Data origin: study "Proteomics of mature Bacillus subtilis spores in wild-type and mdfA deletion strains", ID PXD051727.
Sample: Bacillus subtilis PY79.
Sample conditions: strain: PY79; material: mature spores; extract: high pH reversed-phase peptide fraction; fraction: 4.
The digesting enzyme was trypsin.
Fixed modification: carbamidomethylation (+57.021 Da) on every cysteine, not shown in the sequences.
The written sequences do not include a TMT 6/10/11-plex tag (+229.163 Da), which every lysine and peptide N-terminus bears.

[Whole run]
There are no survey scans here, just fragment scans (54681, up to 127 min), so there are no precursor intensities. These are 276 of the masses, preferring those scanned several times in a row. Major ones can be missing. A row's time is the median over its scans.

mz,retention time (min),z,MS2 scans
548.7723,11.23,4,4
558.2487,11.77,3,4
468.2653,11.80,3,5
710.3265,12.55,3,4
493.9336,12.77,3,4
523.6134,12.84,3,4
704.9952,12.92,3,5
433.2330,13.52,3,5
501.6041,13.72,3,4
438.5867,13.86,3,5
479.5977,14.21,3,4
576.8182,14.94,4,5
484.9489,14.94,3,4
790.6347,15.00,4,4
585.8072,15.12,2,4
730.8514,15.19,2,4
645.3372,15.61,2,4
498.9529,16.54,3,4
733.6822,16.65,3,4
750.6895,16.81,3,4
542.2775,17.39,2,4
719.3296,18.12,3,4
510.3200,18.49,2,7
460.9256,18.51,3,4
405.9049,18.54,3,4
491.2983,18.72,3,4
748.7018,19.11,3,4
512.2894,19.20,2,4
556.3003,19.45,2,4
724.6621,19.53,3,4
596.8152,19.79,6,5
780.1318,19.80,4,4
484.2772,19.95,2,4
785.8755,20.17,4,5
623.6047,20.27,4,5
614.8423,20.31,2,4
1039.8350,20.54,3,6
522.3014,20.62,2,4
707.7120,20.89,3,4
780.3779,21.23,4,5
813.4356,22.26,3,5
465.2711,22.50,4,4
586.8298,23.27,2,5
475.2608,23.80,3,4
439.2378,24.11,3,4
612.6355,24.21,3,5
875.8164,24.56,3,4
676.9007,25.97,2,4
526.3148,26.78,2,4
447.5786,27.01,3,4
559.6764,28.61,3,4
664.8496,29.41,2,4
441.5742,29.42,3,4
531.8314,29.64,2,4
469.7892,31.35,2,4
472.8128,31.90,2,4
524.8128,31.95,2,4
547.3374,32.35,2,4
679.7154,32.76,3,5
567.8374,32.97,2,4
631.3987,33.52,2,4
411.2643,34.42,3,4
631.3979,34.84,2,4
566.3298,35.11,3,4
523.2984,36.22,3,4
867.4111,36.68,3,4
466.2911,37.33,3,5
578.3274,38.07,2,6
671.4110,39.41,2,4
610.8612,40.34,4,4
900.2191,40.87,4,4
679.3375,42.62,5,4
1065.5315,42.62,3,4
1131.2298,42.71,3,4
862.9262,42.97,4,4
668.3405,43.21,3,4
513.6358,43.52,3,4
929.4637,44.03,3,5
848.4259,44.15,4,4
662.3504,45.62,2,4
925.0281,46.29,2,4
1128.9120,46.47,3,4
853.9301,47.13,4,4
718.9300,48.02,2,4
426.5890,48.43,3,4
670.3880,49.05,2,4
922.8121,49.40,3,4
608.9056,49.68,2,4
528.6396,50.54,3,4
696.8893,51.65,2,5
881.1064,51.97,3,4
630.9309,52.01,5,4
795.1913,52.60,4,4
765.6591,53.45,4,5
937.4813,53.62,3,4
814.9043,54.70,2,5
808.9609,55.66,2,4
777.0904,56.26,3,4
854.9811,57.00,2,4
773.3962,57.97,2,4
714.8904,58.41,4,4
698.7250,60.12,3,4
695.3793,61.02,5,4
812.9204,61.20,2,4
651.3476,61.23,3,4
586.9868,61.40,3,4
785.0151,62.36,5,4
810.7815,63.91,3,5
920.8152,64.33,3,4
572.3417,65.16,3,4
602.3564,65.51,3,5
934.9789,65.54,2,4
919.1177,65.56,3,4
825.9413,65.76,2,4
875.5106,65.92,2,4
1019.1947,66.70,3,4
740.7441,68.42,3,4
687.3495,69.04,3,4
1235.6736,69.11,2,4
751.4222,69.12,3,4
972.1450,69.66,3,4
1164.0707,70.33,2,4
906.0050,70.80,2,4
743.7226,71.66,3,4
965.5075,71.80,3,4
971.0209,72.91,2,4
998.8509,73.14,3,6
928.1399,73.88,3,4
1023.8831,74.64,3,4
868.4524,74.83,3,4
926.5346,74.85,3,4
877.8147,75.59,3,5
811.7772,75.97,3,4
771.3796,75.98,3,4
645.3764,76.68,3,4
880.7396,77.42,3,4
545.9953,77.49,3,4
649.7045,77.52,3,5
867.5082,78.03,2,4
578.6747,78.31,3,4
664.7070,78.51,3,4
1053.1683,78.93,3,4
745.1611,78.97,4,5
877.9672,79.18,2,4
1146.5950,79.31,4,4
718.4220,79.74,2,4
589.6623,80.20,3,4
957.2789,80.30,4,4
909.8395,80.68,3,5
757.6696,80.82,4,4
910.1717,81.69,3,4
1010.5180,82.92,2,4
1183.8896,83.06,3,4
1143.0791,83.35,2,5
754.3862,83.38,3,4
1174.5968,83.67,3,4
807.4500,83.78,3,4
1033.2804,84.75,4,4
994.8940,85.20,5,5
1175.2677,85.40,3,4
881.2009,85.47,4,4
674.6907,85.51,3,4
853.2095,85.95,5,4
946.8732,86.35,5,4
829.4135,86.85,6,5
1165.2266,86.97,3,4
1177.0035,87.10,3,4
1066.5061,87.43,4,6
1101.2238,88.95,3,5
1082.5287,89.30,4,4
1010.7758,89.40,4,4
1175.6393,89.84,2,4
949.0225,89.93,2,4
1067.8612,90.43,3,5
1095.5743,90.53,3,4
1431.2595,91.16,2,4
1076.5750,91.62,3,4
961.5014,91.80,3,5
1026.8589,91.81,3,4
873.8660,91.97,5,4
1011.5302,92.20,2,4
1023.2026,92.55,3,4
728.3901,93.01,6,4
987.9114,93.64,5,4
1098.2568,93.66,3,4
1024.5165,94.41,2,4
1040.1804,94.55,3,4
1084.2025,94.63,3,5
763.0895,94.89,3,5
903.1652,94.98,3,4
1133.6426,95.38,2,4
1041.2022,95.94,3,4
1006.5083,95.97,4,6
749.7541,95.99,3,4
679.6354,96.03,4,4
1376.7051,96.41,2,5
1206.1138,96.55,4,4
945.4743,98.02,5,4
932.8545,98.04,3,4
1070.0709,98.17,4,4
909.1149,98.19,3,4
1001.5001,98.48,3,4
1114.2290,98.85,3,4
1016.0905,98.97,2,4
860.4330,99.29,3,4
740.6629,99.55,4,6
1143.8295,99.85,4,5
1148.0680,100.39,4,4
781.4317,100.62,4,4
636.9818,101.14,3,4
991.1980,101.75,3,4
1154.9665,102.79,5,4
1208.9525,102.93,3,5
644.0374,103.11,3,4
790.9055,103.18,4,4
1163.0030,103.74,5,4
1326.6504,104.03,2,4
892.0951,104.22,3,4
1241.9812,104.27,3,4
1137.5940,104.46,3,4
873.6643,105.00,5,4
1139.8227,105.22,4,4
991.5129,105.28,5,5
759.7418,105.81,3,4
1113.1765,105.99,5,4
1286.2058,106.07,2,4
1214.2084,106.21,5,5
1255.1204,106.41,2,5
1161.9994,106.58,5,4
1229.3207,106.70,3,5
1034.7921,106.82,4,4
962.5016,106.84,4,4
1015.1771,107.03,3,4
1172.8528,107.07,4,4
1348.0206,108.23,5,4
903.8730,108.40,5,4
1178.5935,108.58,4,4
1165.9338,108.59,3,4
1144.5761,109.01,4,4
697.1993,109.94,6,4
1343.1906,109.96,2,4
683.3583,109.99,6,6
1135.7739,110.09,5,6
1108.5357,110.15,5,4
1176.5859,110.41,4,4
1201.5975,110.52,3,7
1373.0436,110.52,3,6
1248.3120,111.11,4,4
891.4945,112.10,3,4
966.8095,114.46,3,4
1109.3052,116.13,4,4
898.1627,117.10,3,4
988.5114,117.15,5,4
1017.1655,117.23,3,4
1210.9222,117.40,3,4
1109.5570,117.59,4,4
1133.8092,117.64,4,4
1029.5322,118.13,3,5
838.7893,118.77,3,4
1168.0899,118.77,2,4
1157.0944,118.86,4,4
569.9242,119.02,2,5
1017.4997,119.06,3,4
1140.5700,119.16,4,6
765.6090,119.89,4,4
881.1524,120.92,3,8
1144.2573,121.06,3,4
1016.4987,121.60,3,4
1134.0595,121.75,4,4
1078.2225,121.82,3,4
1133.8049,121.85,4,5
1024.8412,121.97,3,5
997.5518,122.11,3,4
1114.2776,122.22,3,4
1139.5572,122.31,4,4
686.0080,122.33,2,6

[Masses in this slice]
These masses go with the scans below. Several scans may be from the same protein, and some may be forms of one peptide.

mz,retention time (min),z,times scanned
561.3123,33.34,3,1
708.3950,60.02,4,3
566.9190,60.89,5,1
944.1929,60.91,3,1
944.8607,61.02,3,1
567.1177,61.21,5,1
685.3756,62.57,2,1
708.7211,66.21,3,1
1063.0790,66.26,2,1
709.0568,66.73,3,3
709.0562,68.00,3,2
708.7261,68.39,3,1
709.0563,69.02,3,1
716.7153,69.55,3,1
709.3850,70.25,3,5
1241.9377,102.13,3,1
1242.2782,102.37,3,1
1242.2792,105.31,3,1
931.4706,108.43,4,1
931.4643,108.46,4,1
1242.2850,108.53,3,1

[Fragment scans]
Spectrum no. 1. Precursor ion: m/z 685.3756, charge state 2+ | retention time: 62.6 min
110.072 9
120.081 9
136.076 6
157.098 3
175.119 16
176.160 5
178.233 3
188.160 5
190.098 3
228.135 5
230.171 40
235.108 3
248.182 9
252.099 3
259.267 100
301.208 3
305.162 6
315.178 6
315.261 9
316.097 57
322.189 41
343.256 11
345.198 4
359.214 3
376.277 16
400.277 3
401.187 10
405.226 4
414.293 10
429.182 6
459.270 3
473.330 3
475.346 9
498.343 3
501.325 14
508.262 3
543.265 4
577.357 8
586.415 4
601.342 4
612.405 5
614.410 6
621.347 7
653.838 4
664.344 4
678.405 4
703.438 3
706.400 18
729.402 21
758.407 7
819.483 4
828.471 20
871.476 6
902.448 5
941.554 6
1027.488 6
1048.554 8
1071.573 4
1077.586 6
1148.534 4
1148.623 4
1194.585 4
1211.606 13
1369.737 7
Rank 1: LAYEINDFR [very likely, 90%]
From: Small ribosomal subunit protein bS6 (rpsF, P21468)
Annotation: 120.081 = immonium F, 136.076 = immonium Y, 175.119 = y1, 230.171 = intact tag, 305.162 = y2-17, 315.261 = a1, 322.189 = y2, 343.256 = b1, 414.293 = b2, 577.357 = b3, 664.344 = y5, 678.405 = a4, 706.400 = b4, 819.483 = b5, 1027.488 = y8, 1048.554 = b7, 1369.737 = parent

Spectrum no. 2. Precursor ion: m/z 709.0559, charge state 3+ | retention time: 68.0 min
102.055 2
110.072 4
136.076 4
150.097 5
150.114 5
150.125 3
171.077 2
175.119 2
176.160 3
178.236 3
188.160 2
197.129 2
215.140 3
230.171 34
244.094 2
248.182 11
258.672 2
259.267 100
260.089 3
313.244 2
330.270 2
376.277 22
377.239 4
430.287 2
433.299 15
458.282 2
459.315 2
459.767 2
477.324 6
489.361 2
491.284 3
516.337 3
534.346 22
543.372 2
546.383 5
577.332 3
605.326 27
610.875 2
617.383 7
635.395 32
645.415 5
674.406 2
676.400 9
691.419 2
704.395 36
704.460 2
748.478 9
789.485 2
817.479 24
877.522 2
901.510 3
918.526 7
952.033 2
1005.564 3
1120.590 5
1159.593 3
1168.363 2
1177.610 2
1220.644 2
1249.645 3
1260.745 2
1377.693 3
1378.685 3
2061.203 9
Rank 1: FNNVLTSN[Deamidated]GAEITGTK [likely, 80%]
From: Small ribosomal subunit protein bS6 (rpsF, P21468), if the peptide is right
Annotation: 102.055 = immonium E, 197.129 = int. LT-18, 215.140 = int. LT, 230.171 = intact tag, 244.094 = int. N[Deamidated]GA, 258.672 = y3-18^2, 260.089 = int. SN[Deamidated]G, 376.277 = y1, 377.239 = b1, 459.315 = y2-18, 477.324 = y2, 491.284 = b2, 516.337 = y3-18, 534.346 = y3, 577.332 = a3, 605.326 = b3, 617.383 = y4-18, 635.395 = y4, 676.400 = a4, 704.395 = b4, 748.478 = y5, 789.485 = a5, 817.479 = b5, 877.522 = y6, 901.510 = b6-17, 918.526 = b6, 1005.564 = b7, 1120.590 = b8, 1159.593 = b9-18, 1177.610 = b9, 1377.693 = b11, 1378.685 = b11 13C

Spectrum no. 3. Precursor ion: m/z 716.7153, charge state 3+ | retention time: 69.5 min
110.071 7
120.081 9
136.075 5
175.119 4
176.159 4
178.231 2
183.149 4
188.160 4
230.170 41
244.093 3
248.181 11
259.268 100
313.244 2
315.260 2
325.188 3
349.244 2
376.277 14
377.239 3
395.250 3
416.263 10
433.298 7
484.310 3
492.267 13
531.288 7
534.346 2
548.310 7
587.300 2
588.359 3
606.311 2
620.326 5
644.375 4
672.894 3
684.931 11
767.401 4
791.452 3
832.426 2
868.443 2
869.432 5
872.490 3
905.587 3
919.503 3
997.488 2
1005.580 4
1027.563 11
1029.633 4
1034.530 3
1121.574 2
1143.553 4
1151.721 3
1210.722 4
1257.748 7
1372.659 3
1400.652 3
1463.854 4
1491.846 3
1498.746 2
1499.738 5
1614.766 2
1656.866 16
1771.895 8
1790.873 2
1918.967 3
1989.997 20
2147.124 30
Rank 1: unidentified

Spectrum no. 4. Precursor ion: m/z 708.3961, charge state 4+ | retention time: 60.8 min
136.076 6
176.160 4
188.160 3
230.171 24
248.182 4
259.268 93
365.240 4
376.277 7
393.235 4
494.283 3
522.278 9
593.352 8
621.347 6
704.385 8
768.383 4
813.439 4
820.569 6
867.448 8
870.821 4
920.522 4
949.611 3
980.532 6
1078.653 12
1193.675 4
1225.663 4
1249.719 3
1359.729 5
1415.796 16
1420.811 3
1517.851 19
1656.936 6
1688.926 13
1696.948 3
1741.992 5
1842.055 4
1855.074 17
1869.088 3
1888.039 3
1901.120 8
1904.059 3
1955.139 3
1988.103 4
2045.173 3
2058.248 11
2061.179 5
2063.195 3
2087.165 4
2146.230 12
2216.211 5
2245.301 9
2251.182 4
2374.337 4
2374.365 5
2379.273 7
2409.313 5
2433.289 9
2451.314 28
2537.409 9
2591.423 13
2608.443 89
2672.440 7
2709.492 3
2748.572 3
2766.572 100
Rank 1: YEVM[Oxidation]YIIRPNIDEESKK [near certain, 99%]
From: Small ribosomal subunit protein bS6 (rpsF, P21468)
Annotation: 136.076 = immonium Y, 230.171 = intact tag, 365.240 = a1, 376.277 = y1, 393.235 = b1, 494.283 = a2, 522.278 = b2, 593.352 = a3, 621.347 = b3, 704.385 = b4-64, 768.383 = b4, 820.569 = y3, 867.448 = b5-64, 949.611 = y4, 980.532 = b6-64, 1078.653 = y5, 1193.675 = y6, 1249.719 = b8-64, 1415.796 = parent^2, 1420.811 = y8, 1517.851 = y9, 1656.936 = y10-17, 1688.926 = b12-64, 2045.173 = y13-18, 2063.195 = y13, 2146.230 = y14-64, 2245.301 = y15-64, 2374.337 = y16-64

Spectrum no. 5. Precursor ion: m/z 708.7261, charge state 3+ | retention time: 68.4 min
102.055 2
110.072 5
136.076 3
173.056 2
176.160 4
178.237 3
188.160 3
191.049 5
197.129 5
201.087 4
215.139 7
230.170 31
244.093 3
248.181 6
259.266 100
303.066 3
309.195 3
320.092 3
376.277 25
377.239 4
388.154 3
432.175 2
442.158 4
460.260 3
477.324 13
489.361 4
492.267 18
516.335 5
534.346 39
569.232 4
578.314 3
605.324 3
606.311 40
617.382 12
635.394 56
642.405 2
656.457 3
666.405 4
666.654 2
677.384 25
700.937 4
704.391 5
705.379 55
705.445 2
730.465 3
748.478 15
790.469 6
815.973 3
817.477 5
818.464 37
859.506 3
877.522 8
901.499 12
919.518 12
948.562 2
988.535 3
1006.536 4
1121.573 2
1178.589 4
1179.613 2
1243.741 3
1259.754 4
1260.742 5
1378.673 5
Rank 1: FNNVLTSNGAEITGTK [near certain, 99%]
From: Small ribosomal subunit protein bS6 (rpsF, P21468)
Annotation: 102.055 = immonium E, 230.170 = intact tag, 309.195 = y4-18^2, 376.277 = y1, 377.239 = b1, 477.324 = y2, 516.335 = y3-18, 534.346 = y3, 605.324 = b3, 617.382 = y4-18, 635.394 = y4, 704.391 = b4, 730.465 = y5-18, 748.478 = y5, 817.477 = b5, 859.506 = y6-18, 877.522 = y6, 901.499 = b6-17, 948.562 = y7, 988.535 = b7-17

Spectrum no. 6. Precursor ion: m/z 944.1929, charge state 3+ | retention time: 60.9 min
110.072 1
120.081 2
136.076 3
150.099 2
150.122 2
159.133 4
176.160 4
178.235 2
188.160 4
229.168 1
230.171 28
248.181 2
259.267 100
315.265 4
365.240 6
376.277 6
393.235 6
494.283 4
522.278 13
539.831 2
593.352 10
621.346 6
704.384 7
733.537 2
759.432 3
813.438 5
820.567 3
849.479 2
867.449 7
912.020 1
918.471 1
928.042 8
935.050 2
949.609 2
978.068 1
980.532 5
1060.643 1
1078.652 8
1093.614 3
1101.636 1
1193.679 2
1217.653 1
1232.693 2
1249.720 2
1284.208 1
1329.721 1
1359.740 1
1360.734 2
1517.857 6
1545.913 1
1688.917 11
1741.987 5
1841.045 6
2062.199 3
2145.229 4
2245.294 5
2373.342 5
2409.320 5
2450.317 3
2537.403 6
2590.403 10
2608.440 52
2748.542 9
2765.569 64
The same neutral mass as scan 4, at another charge and at about the same time. Recurring here: scan 4's b2, b3, y1, y3, y4, y5, y6 and y9.
Rank 1: YEVM[Oxidation]YIIRPNIDEESKK [near certain, 99%]
From: Small ribosomal subunit protein bS6 (rpsF, P21468)
Annotation: 136.076 = immonium Y, 230.171 = intact tag, 365.240 = a1, 376.277 = y1, 393.235 = b1, 494.283 = a2, 522.278 = b2, 539.831 = y5^2, 593.352 = a3, 621.346 = b3, 704.384 = b4-64, 733.537 = y2, 759.432 = y9^2, 820.567 = y3, 867.449 = b5-64, 949.609 = y4, 980.532 = b6-64, 1060.643 = y5-18, 1078.652 = y5, 1093.614 = b7-64, 1193.679 = y6, 1249.720 = b8-64, 1517.857 = y9, 1688.917 = b12-64, 2245.294 = y15-64

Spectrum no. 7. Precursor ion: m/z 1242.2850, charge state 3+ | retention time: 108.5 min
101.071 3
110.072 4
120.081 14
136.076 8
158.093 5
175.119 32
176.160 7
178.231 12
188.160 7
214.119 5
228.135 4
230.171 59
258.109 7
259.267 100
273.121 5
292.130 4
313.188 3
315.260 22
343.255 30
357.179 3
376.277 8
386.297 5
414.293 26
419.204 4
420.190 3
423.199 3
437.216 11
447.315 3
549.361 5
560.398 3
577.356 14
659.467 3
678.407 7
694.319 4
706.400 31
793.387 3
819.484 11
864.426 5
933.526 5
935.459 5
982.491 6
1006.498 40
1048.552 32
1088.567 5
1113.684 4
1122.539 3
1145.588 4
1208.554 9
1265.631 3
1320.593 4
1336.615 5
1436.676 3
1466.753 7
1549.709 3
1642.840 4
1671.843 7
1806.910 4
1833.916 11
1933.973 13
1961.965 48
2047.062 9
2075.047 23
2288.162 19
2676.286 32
Rank 1: LAYEINDFRDGFYQIVNVQSDAAAVQEFDR as its M+2 isotope [near certain, 99%]
From: Small ribosomal subunit protein bS6 (rpsF, P21468)
Annotation: 101.071 = immonium Q, 120.081 = immonium F, 136.076 = immonium Y, 158.093 = y1-17, 175.119 = y1, 214.119 = int. VN, 228.135 = int. IN, 230.171 = intact tag, 258.109 = int. QE, 273.121 = y2-17, 292.130 = int. YQ, 313.188 = int. VNV, 315.260 = a1, 343.255 = b1, 357.179 = int. EIN, 386.297 = a2, 414.293 = b2, 419.204 = y3-18, 420.190 = y3-17, 437.216 = y3, 549.361 = a3, 577.356 = b3, 678.407 = a4, 694.319 = y5, 706.400 = b4, 793.387 = y6, 819.484 = b5, 864.426 = y7, 933.526 = b6, 935.459 = y8, 1006.498 = y9, 1048.552 = b7, 1208.554 = y11, 1336.615 = y12, 1466.753 = b10, 1833.916 = b13, 1933.973 = a14, 1961.965 = b14, 2047.062 = a15, 2075.047 = b15, 2288.162 = b17

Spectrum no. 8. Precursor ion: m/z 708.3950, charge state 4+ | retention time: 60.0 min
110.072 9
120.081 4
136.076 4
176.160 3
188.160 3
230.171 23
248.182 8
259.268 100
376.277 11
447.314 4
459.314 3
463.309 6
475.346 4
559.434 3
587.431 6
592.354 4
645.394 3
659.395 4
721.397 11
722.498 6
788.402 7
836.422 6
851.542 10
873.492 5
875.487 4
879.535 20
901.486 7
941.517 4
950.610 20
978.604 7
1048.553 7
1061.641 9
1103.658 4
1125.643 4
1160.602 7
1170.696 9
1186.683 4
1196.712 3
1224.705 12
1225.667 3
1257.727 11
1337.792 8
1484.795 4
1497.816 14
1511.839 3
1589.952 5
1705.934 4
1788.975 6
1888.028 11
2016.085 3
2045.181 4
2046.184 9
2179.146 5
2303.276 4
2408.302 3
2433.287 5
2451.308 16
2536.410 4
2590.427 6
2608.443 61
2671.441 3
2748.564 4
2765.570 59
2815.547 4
Rank 1: KYEVM[Oxidation]YIIRPNIDEESK [near certain, 99%]
From: Small ribosomal subunit protein bS6 (rpsF, P21468)
Annotation: 136.076 = immonium Y, 230.171 = intact tag, 376.277 = y1, 463.309 = y2, 559.434 = a1, 587.431 = b1, 592.354 = y3, 721.397 = y4, 722.498 = a2, 836.422 = y5, 851.542 = a3, 879.535 = b3, 950.610 = a4, 978.604 = b4, 1061.641 = b5-64, 1125.643 = b5, 1160.602 = y8, 1224.705 = b6-64, 1337.792 = b7-64, 1705.934 = y12, 1788.975 = y13-64, 2046.184 = b13-64

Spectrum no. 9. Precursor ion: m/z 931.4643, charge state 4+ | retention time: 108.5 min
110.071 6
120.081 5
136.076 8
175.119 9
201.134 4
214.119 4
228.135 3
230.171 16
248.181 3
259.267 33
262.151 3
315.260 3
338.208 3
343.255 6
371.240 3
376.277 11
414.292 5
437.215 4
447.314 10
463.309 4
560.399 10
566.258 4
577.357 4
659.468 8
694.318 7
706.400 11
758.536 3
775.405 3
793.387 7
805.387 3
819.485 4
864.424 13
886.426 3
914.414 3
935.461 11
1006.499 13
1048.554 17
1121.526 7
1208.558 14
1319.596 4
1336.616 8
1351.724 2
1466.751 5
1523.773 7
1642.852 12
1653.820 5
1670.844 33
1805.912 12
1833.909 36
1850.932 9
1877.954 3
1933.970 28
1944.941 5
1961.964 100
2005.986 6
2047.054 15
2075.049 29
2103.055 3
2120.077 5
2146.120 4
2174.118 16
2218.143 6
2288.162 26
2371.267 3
Relative to scan 1, this peptide measures about 2353.09 Da heavier. Recurring here: that scan's b1, b2, b3, b4, b5, b7 and y1.
Rank 1: LAYEINDFRDGFYQIVNVQSDAAAVQEFDR [near certain, 99%]
From: Small ribosomal subunit protein bS6 (rpsF, P21468)
Annotation: 120.081 = immonium F, 136.076 = immonium Y, 175.119 = y1, 214.119 = int. VN, 228.135 = int. IN, 230.171 = intact tag, 315.260 = a1, 343.255 = b1, 414.292 = b2, 437.215 = y3, 566.258 = y4, 577.357 = b3, 694.318 = y5, 706.400 = b4, 793.387 = y6, 819.485 = b5, 864.424 = y7, 935.461 = y8, 1006.499 = y9, 1048.554 = b7, 1121.526 = y10, 1208.558 = y11, 1319.596 = y12-17, 1336.616 = y12, 1351.724 = b9, 1466.751 = b10, 1523.773 = b11, 1642.852 = a12, 1653.820 = b12-17, 1670.844 = b12, 1805.912 = a13, 1833.909 = b13, 1933.970 = a14, 1944.941 = b14-17, 1961.964 = b14, 2047.054 = a15, 2075.049 = b15, 2146.120 = a16, 2174.118 = b16, 2288.162 = b17

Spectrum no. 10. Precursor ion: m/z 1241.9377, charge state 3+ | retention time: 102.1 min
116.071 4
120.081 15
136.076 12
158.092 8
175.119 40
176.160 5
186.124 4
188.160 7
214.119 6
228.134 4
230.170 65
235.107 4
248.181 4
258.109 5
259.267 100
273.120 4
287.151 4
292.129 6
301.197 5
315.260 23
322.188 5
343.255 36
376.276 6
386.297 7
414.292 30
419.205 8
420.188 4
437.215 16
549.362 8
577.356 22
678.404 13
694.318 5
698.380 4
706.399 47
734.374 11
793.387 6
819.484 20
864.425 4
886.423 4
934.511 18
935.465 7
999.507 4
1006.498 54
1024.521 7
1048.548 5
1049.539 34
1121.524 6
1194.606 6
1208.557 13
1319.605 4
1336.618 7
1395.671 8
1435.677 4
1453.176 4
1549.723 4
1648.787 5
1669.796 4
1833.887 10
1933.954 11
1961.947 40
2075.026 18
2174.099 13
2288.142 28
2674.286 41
Compared with scan 9, the neutral mass is about 0.96 Da heavier. The peaks in common include scan 9's y5, y6, y7, y8, y9, y10, y11 and y12. Moved by the same mass: scan 9's b7 to 1049.539.
Rank 1: LAYEIN[Deamidated]DFRDGFYQIVNVQSDAAAVQEFDR [near certain, 99%]
From: Small ribosomal subunit protein bS6 (rpsF, P21468)
Annotation: 120.081 = immonium F, 136.076 = immonium Y, 158.092 = y1-17, 175.119 = y1, 186.124 = int. VN-28, 214.119 = int. VN, 228.134 = int. VQ, 230.170 = intact tag, 235.107 = int. AY, 258.109 = int. QE, 273.120 = y2-17, 292.129 = int. YQ, 315.260 = a1, 343.255 = b1, 386.297 = a2, 414.292 = b2, 419.205 = y3-18, 420.188 = y3-17, 437.215 = y3, 549.362 = a3, 577.356 = b3, 678.404 = a4, 694.318 = y5, 706.399 = b4, 734.374 = b10^2, 793.387 = y6, 819.484 = b5, 864.425 = y7, 934.511 = b6, 935.465 = y8, 1006.498 = y9, 1049.539 = b7, 1121.524 = y10, 1194.606 = b18^2, 1208.557 = y11, 1336.618 = y12, 1395.671 = y24^2, 1435.677 = y13, 1453.176 = y25^2, 1549.723 = y14, 1648.787 = y15

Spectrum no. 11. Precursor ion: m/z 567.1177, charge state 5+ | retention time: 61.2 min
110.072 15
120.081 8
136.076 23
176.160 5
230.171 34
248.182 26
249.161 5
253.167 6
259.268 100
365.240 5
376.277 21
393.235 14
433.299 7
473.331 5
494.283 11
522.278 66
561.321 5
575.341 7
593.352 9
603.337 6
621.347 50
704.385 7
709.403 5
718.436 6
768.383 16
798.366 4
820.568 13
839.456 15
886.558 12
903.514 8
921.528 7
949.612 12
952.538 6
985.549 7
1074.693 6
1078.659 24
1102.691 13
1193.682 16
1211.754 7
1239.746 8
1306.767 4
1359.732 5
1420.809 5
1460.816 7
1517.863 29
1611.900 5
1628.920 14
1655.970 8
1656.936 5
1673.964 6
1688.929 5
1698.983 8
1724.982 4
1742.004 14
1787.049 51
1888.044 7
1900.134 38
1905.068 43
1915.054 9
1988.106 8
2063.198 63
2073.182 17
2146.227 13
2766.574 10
Rank 1: YEVM[Oxidation]YIIRPNIDEESKK as its M+1 isotope [near certain, 99%]
From: Small ribosomal subunit protein bS6 (rpsF, P21468)
Annotation: 136.076 = immonium Y, 230.171 = intact tag, 365.240 = a1, 376.277 = y1, 393.235 = b1, 494.283 = a2, 522.278 = b2, 593.352 = a3, 603.337 = b3-18, 621.347 = b3, 704.385 = b4-64, 768.383 = b4, 820.568 = y3, 949.612 = y4, 1078.659 = y5, 1193.682 = y6, 1306.767 = y7, 1420.809 = y8, 1460.816 = b10-64, 1517.863 = y9, 1656.936 = y10-17, 1673.964 = y10, 1688.929 = b12-64, 1787.049 = y11, 1900.134 = y12, 2063.198 = y13, 2146.227 = y14-64

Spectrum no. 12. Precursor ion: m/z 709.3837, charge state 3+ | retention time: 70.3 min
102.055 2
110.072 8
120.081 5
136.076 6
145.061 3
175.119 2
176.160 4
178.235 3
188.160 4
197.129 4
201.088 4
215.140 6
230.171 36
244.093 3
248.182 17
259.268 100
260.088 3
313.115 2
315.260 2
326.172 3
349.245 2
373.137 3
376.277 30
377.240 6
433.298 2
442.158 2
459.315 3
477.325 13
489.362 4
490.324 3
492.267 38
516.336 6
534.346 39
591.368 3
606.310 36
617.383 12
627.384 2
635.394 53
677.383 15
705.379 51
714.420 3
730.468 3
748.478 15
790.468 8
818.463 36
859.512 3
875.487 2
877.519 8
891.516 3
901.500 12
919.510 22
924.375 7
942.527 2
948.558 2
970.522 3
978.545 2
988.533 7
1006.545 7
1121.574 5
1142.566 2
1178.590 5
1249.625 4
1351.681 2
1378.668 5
Relative to scan 5, the neutral mass is about 1.97 Da heavier. Recurring here: that scan's b1, y1, y2, y3, y4, y5, y6 and y7.
Rank 1: FN[Deamidated]NVLTSN[Deamidated]GAEITGTK [near certain, 98%]
From: Small ribosomal subunit protein bS6 (rpsF, P21468)
Annotation: 102.055 = immonium E, 120.081 = immonium F, 197.129 = int. LT-18, 201.088 = int. AE, 215.140 = int. LT, 230.171 = intact tag, 244.093 = int. N[Deamidated]GA, 260.088 = int. SN[Deamidated]G, 349.245 = a1, 373.137 = int. N[Deamidated]GAE, 376.277 = y1, 377.240 = b1, 459.315 = y2-18, 477.325 = y2, 492.267 = b2, 516.336 = y3-18, 534.346 = y3, 606.310 = b3, 617.383 = y4-18, 635.394 = y4, 677.383 = a4, 705.379 = b4, 730.468 = y5-18, 748.478 = y5, 790.468 = a5, 818.463 = b5, 859.512 = y6-18, 877.519 = y6, 891.516 = a6, 901.500 = b6-18, 919.510 = b6, 948.558 = y7, 978.545 = a7, 988.533 = b7-18, 1006.545 = b7, 1121.574 = b8, 1178.590 = b9, 1249.625 = b10, 1378.668 = b11

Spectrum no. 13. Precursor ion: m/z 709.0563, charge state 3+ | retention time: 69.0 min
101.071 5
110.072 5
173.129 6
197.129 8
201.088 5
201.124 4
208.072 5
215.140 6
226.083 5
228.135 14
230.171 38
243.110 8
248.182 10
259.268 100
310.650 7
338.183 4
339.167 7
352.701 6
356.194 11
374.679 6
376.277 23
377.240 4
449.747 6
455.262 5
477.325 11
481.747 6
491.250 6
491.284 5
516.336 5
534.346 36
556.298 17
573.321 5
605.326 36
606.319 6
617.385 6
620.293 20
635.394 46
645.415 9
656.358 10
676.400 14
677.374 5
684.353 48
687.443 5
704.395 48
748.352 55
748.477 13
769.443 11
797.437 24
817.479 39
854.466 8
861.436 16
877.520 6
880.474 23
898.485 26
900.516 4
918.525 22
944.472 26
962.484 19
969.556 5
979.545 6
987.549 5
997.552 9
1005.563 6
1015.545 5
Relative to scan 12, this peptide measures about 0.98 Da lighter. The peaks in common include that scan's b1, y1, y2, y3, y4, y5 and y6. Moved by the same mass: scan 12's b2 to 491.284, b3 to 605.326, b4 to 704.395, b5 to 817.479, b6 to 918.525.
Rank 1: FNNVLTSN[Deamidated]GAEITGTK [likely, 80%]
From: Small ribosomal subunit protein bS6 (rpsF, P21468), if the peptide is right
Annotation: 230.171 = intact tag, 376.277 = y1, 377.240 = b1, 477.325 = y2, 491.284 = b2, 516.336 = y3-18, 534.346 = y3, 605.326 = b3, 617.385 = y4-18, 635.394 = y4, 676.400 = a4, 704.395 = b4, 748.477 = y5, 817.479 = b5, 877.520 = y6, 900.516 = b6-18, 918.525 = b6, 987.549 = b7-18, 1005.563 = b7

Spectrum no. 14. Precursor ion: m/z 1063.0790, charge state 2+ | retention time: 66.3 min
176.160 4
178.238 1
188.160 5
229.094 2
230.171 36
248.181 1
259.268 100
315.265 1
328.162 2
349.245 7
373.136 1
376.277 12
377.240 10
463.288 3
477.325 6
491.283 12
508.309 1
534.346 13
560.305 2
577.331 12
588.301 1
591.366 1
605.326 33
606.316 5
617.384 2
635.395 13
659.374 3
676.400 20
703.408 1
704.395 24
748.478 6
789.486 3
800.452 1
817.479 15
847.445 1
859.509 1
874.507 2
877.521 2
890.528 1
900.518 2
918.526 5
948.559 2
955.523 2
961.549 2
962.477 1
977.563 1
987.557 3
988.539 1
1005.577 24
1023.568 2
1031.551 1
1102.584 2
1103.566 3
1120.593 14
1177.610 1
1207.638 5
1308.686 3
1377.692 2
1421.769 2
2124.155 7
Relative to scan 12, the neutral mass is about 0.99 Da lighter. Shared peaks include scan 12's b1, y1, y2, y3, y4, y5, y6 and y7. Shifted by that mass: scan 12's b2 to 491.283, b3 to 605.326, b4 to 704.395, b5 to 817.479, b6 to 918.526.
Rank 1: FNNVLTSN[Deamidated]GAEITGTK [likely, 65%]
From: Small ribosomal subunit protein bS6 (rpsF, P21468), if the peptide is right
Annotation: 229.094 = int. NN, 230.171 = intact tag, 328.162 = int. NNV, 349.245 = a1, 373.136 = int. N[Deamidated]GAE, 376.277 = y1, 377.240 = b1, 463.288 = a2, 477.325 = y2, 491.283 = b2, 534.346 = y3, 577.331 = a3, 588.301 = b3-17, 605.326 = b3, 617.384 = y4-18, 635.395 = y4, 676.400 = a4, 704.395 = b4, 748.478 = y5, 789.486 = a5, 800.452 = b5-17, 817.479 = b5, 859.509 = y6-18, 877.521 = y6, 890.528 = a6, 900.518 = b6-18, 918.526 = b6, 948.559 = y7, 987.557 = b7-18, 988.539 = b7-17, 1005.577 = y8, 1102.584 = b8-18, 1103.566 = b8-17, 1120.593 = b8, 1177.610 = b9, 1207.638 = y10, 1308.686 = y11, 1377.692 = b11, 1421.769 = y12

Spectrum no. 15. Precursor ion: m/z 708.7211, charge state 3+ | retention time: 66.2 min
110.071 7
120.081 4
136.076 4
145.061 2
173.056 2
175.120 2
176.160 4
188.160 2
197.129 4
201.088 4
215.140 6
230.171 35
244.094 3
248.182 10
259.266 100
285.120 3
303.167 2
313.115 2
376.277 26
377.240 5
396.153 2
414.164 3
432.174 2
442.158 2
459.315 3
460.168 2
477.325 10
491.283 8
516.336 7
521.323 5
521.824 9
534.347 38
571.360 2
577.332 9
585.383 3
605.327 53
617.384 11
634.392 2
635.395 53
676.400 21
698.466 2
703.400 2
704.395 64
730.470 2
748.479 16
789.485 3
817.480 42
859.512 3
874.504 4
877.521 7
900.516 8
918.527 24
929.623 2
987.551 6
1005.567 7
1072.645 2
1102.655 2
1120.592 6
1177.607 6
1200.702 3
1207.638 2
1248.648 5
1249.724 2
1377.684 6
Same precursor as scan 5, but 2 min earlier. The peaks in common include scan 5's b4, b5, y1, y2, y3, y4, y5 and y6.
Rank 1: FNNVLTSNGAEITGTK [very likely, 90%]
From: Small ribosomal subunit protein bS6 (rpsF, P21468)
Annotation: 120.081 = immonium F, 197.129 = int. LT-18, 201.088 = int. AE, 215.140 = int. LT, 230.171 = intact tag, 376.277 = y1, 377.240 = b1, 459.315 = y2-18, 477.325 = y2, 491.283 = b2, 516.336 = y3-18, 534.347 = y3, 577.332 = a3, 605.327 = b3, 617.384 = y4-18, 635.395 = y4, 676.400 = a4, 704.395 = b4, 730.470 = y5-18, 748.479 = y5, 789.485 = a5, 817.480 = b5, 859.512 = y6-18, 877.521 = y6, 900.516 = b6-18, 918.527 = b6, 987.551 = b7-18, 1005.567 = b7

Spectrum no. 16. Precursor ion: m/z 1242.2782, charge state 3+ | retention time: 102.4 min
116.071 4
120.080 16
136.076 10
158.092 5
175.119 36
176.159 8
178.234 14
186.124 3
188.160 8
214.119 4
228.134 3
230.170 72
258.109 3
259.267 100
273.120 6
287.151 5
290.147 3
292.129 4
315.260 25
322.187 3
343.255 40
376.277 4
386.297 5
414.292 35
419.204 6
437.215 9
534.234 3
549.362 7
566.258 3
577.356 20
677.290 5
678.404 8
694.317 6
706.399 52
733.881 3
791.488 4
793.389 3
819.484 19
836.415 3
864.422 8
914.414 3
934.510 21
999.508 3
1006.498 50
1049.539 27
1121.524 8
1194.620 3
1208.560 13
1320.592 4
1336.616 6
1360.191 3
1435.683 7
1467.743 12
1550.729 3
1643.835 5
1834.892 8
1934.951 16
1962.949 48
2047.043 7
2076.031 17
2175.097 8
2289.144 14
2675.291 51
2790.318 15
Rank 1: LAYEIN[Deamidated]DFRDGFYQIVNVQSDAAAVQEFDR as its M+1 isotope [very likely, 90%]
From: Small ribosomal subunit protein bS6 (rpsF, P21468)
Annotation: 120.080 = immonium F, 136.076 = immonium Y, 158.092 = y1-17, 175.119 = y1, 186.124 = int. VN-28, 214.119 = int. VN, 228.134 = int. VQ, 230.170 = intact tag, 258.109 = int. QE, 273.120 = y2-17, 290.147 = y2, 292.129 = int. YQ, 315.260 = a1, 343.255 = b1, 386.297 = a2, 414.292 = b2, 419.204 = y3-18, 437.215 = y3, 534.234 = int. N[Deamidated]DFR, 549.362 = a3, 566.258 = y4, 577.356 = b3, 677.290 = y5-17, 678.404 = a4, 694.317 = y5, 706.399 = b4, 791.488 = a5, 793.389 = y6, 819.484 = b5, 836.415 = b12^2, 864.422 = y7, 934.510 = b6, 1006.498 = y9, 1049.539 = b7, 1121.524 = y10, 1194.620 = b18^2, 1208.560 = y11, 1336.616 = y12, 1435.683 = y13, 1467.743 = b10, 1834.892 = b13, 1934.951 = a14, 1962.949 = b14, 2076.031 = b15, 2175.097 = b16, 2289.144 = b17, 2675.291 = y23, 2790.318 = y24

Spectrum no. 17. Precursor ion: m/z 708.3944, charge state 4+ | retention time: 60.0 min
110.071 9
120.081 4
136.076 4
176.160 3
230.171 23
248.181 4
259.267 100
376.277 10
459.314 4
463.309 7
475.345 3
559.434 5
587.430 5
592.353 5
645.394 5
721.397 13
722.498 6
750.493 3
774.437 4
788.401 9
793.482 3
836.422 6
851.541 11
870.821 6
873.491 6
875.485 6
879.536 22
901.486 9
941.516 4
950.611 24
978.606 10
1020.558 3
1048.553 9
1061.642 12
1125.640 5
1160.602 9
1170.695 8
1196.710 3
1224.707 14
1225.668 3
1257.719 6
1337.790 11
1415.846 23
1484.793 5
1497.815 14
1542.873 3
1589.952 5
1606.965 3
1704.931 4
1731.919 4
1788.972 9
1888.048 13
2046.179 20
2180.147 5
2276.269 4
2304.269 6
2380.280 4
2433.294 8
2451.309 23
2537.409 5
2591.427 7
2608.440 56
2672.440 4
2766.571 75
The same precursor as scan 8 and at about the same time. Recurring here: that scan's b4, b5, y1, y2, y3, y4, y5 and y8.
Rank 1: KYEVM[Oxidation]YIIRPNIDEESK [near certain, 99%]
From: Small ribosomal subunit protein bS6 (rpsF, P21468)
Annotation: 136.076 = immonium Y, 230.171 = intact tag, 376.277 = y1, 463.309 = y2, 559.434 = a1, 587.430 = b1, 592.353 = y3, 721.397 = y4, 722.498 = a2, 750.493 = b2, 836.422 = y5, 851.541 = a3, 879.536 = b3, 950.611 = a4, 978.606 = b4, 1061.642 = b5-64, 1125.640 = b5, 1160.602 = y8, 1224.707 = b6-64, 1337.790 = b7-64, 1542.873 = y11, 1788.972 = y13-64, 1888.048 = y14-64, 2046.179 = b13-64, 2180.147 = y16-64, 2304.269 = b15-64

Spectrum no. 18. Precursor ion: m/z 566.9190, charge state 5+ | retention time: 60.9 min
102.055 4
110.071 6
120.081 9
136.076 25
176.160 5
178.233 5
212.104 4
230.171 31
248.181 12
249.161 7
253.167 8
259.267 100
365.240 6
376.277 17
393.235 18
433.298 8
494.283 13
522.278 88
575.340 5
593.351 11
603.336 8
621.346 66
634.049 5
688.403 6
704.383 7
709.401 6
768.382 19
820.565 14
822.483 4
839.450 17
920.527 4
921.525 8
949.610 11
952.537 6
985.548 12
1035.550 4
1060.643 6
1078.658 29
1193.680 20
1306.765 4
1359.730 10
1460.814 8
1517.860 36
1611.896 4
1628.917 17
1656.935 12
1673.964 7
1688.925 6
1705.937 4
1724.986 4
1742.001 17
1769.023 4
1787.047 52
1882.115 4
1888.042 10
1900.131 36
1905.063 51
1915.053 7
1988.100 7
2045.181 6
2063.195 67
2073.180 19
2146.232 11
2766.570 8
The same neutral mass as scan 6, at another charge and at about the same time. Recurring here: scan 6's b2, b3, y1, y3, y4, y5, y6 and y9.
Rank 1: YEVM[Oxidation]YIIRPNIDEESKK [near certain, 99%]
From: Small ribosomal subunit protein bS6 (rpsF, P21468)
Annotation: 102.055 = immonium E, 136.076 = immonium Y, 212.104 = int. PN, 230.171 = intact tag, 365.240 = a1, 376.277 = y1, 393.235 = b1, 494.283 = a2, 522.278 = b2, 593.351 = a3, 603.336 = b3-18, 621.346 = b3, 634.049 = y12^3, 688.403 = y13^3, 704.383 = b4-64, 768.382 = b4, 820.565 = y3, 949.610 = y4, 1060.643 = y5-18, 1078.658 = y5, 1193.680 = y6, 1306.765 = y7, 1460.814 = b10-64, 1517.860 = y9, 1656.935 = y10-17, 1673.964 = y10, 1688.925 = b12-64, 1769.023 = y11-18, 1787.047 = y11, 1882.115 = y12-18, 1900.131 = y12, 2045.181 = y13-18, 2063.195 = y13, 2146.232 = y14-64

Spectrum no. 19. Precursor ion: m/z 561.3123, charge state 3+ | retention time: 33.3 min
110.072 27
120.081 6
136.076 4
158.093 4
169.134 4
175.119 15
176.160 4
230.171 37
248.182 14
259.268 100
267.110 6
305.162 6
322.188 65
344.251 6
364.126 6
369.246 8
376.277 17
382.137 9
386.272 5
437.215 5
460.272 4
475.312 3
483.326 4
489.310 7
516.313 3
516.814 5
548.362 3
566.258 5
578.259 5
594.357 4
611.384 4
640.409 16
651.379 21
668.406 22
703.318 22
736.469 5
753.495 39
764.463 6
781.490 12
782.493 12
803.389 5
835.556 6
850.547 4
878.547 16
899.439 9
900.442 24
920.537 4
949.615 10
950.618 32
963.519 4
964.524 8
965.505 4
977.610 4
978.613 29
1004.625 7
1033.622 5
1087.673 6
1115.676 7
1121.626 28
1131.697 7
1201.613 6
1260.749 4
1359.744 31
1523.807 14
Rank 1: RRLAYEINDFR [toss-up, 55%]
From: Small ribosomal subunit protein bS6 (rpsF, P21468), if the peptide is right
Annotation: 120.081 = immonium F, 136.076 = immonium Y, 158.093 = y1-17, 175.119 = y1, 230.171 = intact tag, 305.162 = y2-17, 322.188 = y2, 386.272 = b1, 437.215 = y3, 1131.697 = b7
Further peaks fit a co-eluting peptide: RPQGIPVHEDFR (3+, m/z 560.64): 483.326 = b2, 566.258 = y4, 611.384 = b3, 668.406 = b4, 703.318 = y5, 781.490 = b5, 878.547 = b6, 899.439 = y7, 977.610 = b7

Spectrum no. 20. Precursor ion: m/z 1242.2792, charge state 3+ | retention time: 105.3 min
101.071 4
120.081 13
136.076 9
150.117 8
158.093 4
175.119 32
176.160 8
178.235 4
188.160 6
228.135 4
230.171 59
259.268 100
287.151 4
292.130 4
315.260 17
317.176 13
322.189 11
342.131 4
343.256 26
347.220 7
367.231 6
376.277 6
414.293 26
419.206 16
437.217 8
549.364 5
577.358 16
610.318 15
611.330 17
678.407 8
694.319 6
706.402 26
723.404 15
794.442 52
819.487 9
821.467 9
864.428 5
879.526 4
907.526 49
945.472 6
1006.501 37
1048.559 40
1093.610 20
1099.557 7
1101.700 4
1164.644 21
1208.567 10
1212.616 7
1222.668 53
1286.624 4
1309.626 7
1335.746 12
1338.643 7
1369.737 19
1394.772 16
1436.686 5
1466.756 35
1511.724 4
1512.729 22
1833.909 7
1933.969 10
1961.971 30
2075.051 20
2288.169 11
Rank 1: LAYEINDFRDGFYQIVNVQ[Deamidated]SDAAAVQEFDR as its M+1 isotope [likely, 75%]; else LAYEINDFRDGFYQIVNVQSDAAAVQEFDR as its M+2 isotope [long shot, 5%]; else LAYEINDFRDGFYQIVN[Deamidated]VQSDAAAVQEFDR as its M+1 isotope [long shot, 5%]
The 1 Da shift has two readings: isotope or deamidation.
From: Small ribosomal subunit protein bS6 (rpsF, P21468)
Annotation (top candidate): 101.071 = immonium Q, 120.081 = immonium F, 136.076 = immonium Y, 158.093 = y1-17, 175.119 = y1, 228.135 = int. IN, 230.171 = intact tag, 292.130 = int. YQ, 315.260 = a1, 343.256 = b1, 414.293 = b2, 419.206 = y3-18, 437.217 = y3, 549.364 = a3, 577.358 = b3, 678.407 = a4, 694.319 = y5, 706.402 = b4, 819.487 = b5, 864.428 = y7, 1006.501 = y9, 1048.559 = b7, 1208.567 = y11, 1338.643 = y23^2, 1436.686 = y13, 1466.756 = b10, 1833.909 = b13, 1933.969 = a14, 1961.971 = b14, 2075.051 = b15, 2288.169 = b17

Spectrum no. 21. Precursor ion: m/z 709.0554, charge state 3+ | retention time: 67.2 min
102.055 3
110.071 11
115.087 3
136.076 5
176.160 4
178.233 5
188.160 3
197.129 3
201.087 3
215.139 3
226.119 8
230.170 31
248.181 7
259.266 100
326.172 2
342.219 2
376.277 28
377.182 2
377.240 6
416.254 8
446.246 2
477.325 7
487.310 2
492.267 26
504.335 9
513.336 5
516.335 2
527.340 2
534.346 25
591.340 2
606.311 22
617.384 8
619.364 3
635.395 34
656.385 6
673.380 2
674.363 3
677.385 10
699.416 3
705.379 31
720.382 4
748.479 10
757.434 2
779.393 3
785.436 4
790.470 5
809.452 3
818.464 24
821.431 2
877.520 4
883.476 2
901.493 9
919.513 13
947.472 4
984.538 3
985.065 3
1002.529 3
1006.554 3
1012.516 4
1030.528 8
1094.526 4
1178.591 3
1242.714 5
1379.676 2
Compared with scan 12, this peptide measures about 0.98 Da lighter. Recurring here: that scan's b5, b6, y1, y2, y3, y4, y5 and y6.
Rank 1: FN[Deamidated]NVLTSNGAEITGTK [very likely, 95%]
From: Small ribosomal subunit protein bS6 (rpsF, P21468)
Annotation: 102.055 = immonium E, 197.129 = int. LT-18, 201.087 = int. AE, 215.139 = int. LT, 230.170 = intact tag, 376.277 = y1, 377.240 = b1, 477.325 = y2, 492.267 = b2, 516.335 = y3-18, 534.346 = y3, 606.311 = b3, 617.384 = y4-18, 635.395 = y4, 677.385 = a4, 705.379 = b4, 748.479 = y5, 790.470 = a5, 818.464 = b5, 877.520 = y6, 901.493 = b6-18, 919.513 = b6

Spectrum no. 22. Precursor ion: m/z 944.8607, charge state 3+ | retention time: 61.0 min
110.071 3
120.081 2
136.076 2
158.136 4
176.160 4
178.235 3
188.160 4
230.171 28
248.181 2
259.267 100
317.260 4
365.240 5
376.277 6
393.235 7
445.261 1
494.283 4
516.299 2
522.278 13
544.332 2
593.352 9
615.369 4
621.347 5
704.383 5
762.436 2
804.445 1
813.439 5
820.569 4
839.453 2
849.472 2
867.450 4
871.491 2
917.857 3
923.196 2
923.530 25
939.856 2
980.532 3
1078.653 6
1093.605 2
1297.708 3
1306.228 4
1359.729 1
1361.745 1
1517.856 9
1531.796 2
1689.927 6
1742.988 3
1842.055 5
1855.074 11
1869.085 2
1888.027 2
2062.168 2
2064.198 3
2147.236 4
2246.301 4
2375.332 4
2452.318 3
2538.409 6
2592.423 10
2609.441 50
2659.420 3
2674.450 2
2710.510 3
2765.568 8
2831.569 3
Rank 1: YEVM[Oxidation]YIIRPNIDEESKK as its M+2 isotope [very likely, 85%]
From: Small ribosomal subunit protein bS6 (rpsF, P21468)
Annotation: 136.076 = immonium Y, 230.171 = intact tag, 365.240 = a1, 376.277 = y1, 393.235 = b1, 494.283 = a2, 522.278 = b2, 593.352 = a3, 621.347 = b3, 704.383 = b4-64, 820.569 = y3, 867.450 = b5-64, 980.532 = b6-64, 1078.653 = y5, 1517.856 = y9

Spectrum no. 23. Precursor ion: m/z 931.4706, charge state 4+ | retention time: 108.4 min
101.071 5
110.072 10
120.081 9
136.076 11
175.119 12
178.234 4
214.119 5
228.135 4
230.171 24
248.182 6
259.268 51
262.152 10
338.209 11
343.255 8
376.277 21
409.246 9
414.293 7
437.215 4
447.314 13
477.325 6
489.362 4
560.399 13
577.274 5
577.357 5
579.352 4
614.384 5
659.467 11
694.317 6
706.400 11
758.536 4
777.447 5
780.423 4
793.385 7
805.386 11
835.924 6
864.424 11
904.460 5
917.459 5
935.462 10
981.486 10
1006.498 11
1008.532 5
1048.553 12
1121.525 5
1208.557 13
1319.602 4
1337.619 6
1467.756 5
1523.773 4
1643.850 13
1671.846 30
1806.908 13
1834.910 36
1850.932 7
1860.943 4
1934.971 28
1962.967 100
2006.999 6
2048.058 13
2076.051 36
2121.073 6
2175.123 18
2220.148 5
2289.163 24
Same precursor as scan 9 and at about the same time. Shared peaks include scan 9's y3, y5, y6, y7, y8, y9, y10 and y11.
Rank 1: LAYEINDFRDGFYQIVNVQSDAAAVQEFDR [very likely, 90%]
From: Small ribosomal subunit protein bS6 (rpsF, P21468)
Annotation: 101.071 = immonium Q, 120.081 = immonium F, 136.076 = immonium Y, 175.119 = y1, 214.119 = int. AAA, 230.171 = intact tag, 343.255 = b1, 414.293 = b2, 437.215 = y3, 577.357 = b3, 694.317 = y5, 706.400 = b4, 793.385 = y6, 835.924 = b12^2, 864.424 = y7, 917.459 = b13^2, 935.462 = y8, 981.486 = b14^2, 1006.498 = y9, 1048.553 = b7, 1121.525 = y10, 1208.557 = y11, 1523.773 = b11

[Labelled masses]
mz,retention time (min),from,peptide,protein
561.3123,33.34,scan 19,RRLAYEINDFR (uncertain),"rpsF, if the peptide is right"
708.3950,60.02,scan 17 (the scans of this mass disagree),KYEVM[Oxidation]YIIRPNIDEESK,rpsF
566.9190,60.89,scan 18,YEVM[Oxidation]YIIRPNIDEESKK,rpsF
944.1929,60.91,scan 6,YEVM[Oxidation]YIIRPNIDEESKK,rpsF
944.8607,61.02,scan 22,YEVM[Oxidation]YIIRPNIDEESKK as its M+2 isotope,rpsF
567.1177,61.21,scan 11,YEVM[Oxidation]YIIRPNIDEESKK as its M+1 isotope,rpsF
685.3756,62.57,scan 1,LAYEINDFR,rpsF
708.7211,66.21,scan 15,FNNVLTSNGAEITGTK,rpsF
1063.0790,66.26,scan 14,FNNVLTSN[Deamidated]GAEITGTK (uncertain),"rpsF, if the peptide is right"
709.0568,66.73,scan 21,FN[Deamidated]NVLTSNGAEITGTK,rpsF
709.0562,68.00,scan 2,FNNVLTSN[Deamidated]GAEITGTK (uncertain),"rpsF, if the peptide is right"
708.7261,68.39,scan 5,FNNVLTSNGAEITGTK,rpsF
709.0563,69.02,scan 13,FNNVLTSN[Deamidated]GAEITGTK (uncertain),"rpsF, if the peptide is right"
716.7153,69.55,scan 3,unassigned,-
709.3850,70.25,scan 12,FN[Deamidated]NVLTSN[Deamidated]GAEITGTK,rpsF
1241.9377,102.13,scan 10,LAYEIN[Deamidated]DFRDGFYQIVNVQSDAAAVQEFDR,rpsF
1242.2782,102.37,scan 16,LAYEIN[Deamidated]DFRDGFYQIVNVQSDAAAVQEFDR as its M+1 isotope,rpsF
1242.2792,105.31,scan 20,LAYEINDFRDGFYQIVNVQ[Deamidated]SDAAAVQEFDR as its M+1 isotope (uncertain),rpsF
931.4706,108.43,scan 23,LAYEINDFRDGFYQIVNVQSDAAAVQEFDR,rpsF
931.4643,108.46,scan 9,LAYEINDFRDGFYQIVNVQSDAAAVQEFDR,rpsF
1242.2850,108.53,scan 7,LAYEINDFRDGFYQIVNVQSDAAAVQEFDR as its M+2 isotope,rpsF

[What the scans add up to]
- Scans 1, 4, 5, 6, 7, 8, 9, 10, 11, 12, 15, 16, 17, 18, 20, 21, 22 and 23: 5 peptides of Small ribosomal subunit protein bS6 (rpsF, P21468). These scans cover residues 3-20, 26-41 and 48-77 of its 95 residues. Scans 2, 13, 14 and 19 may belong here too.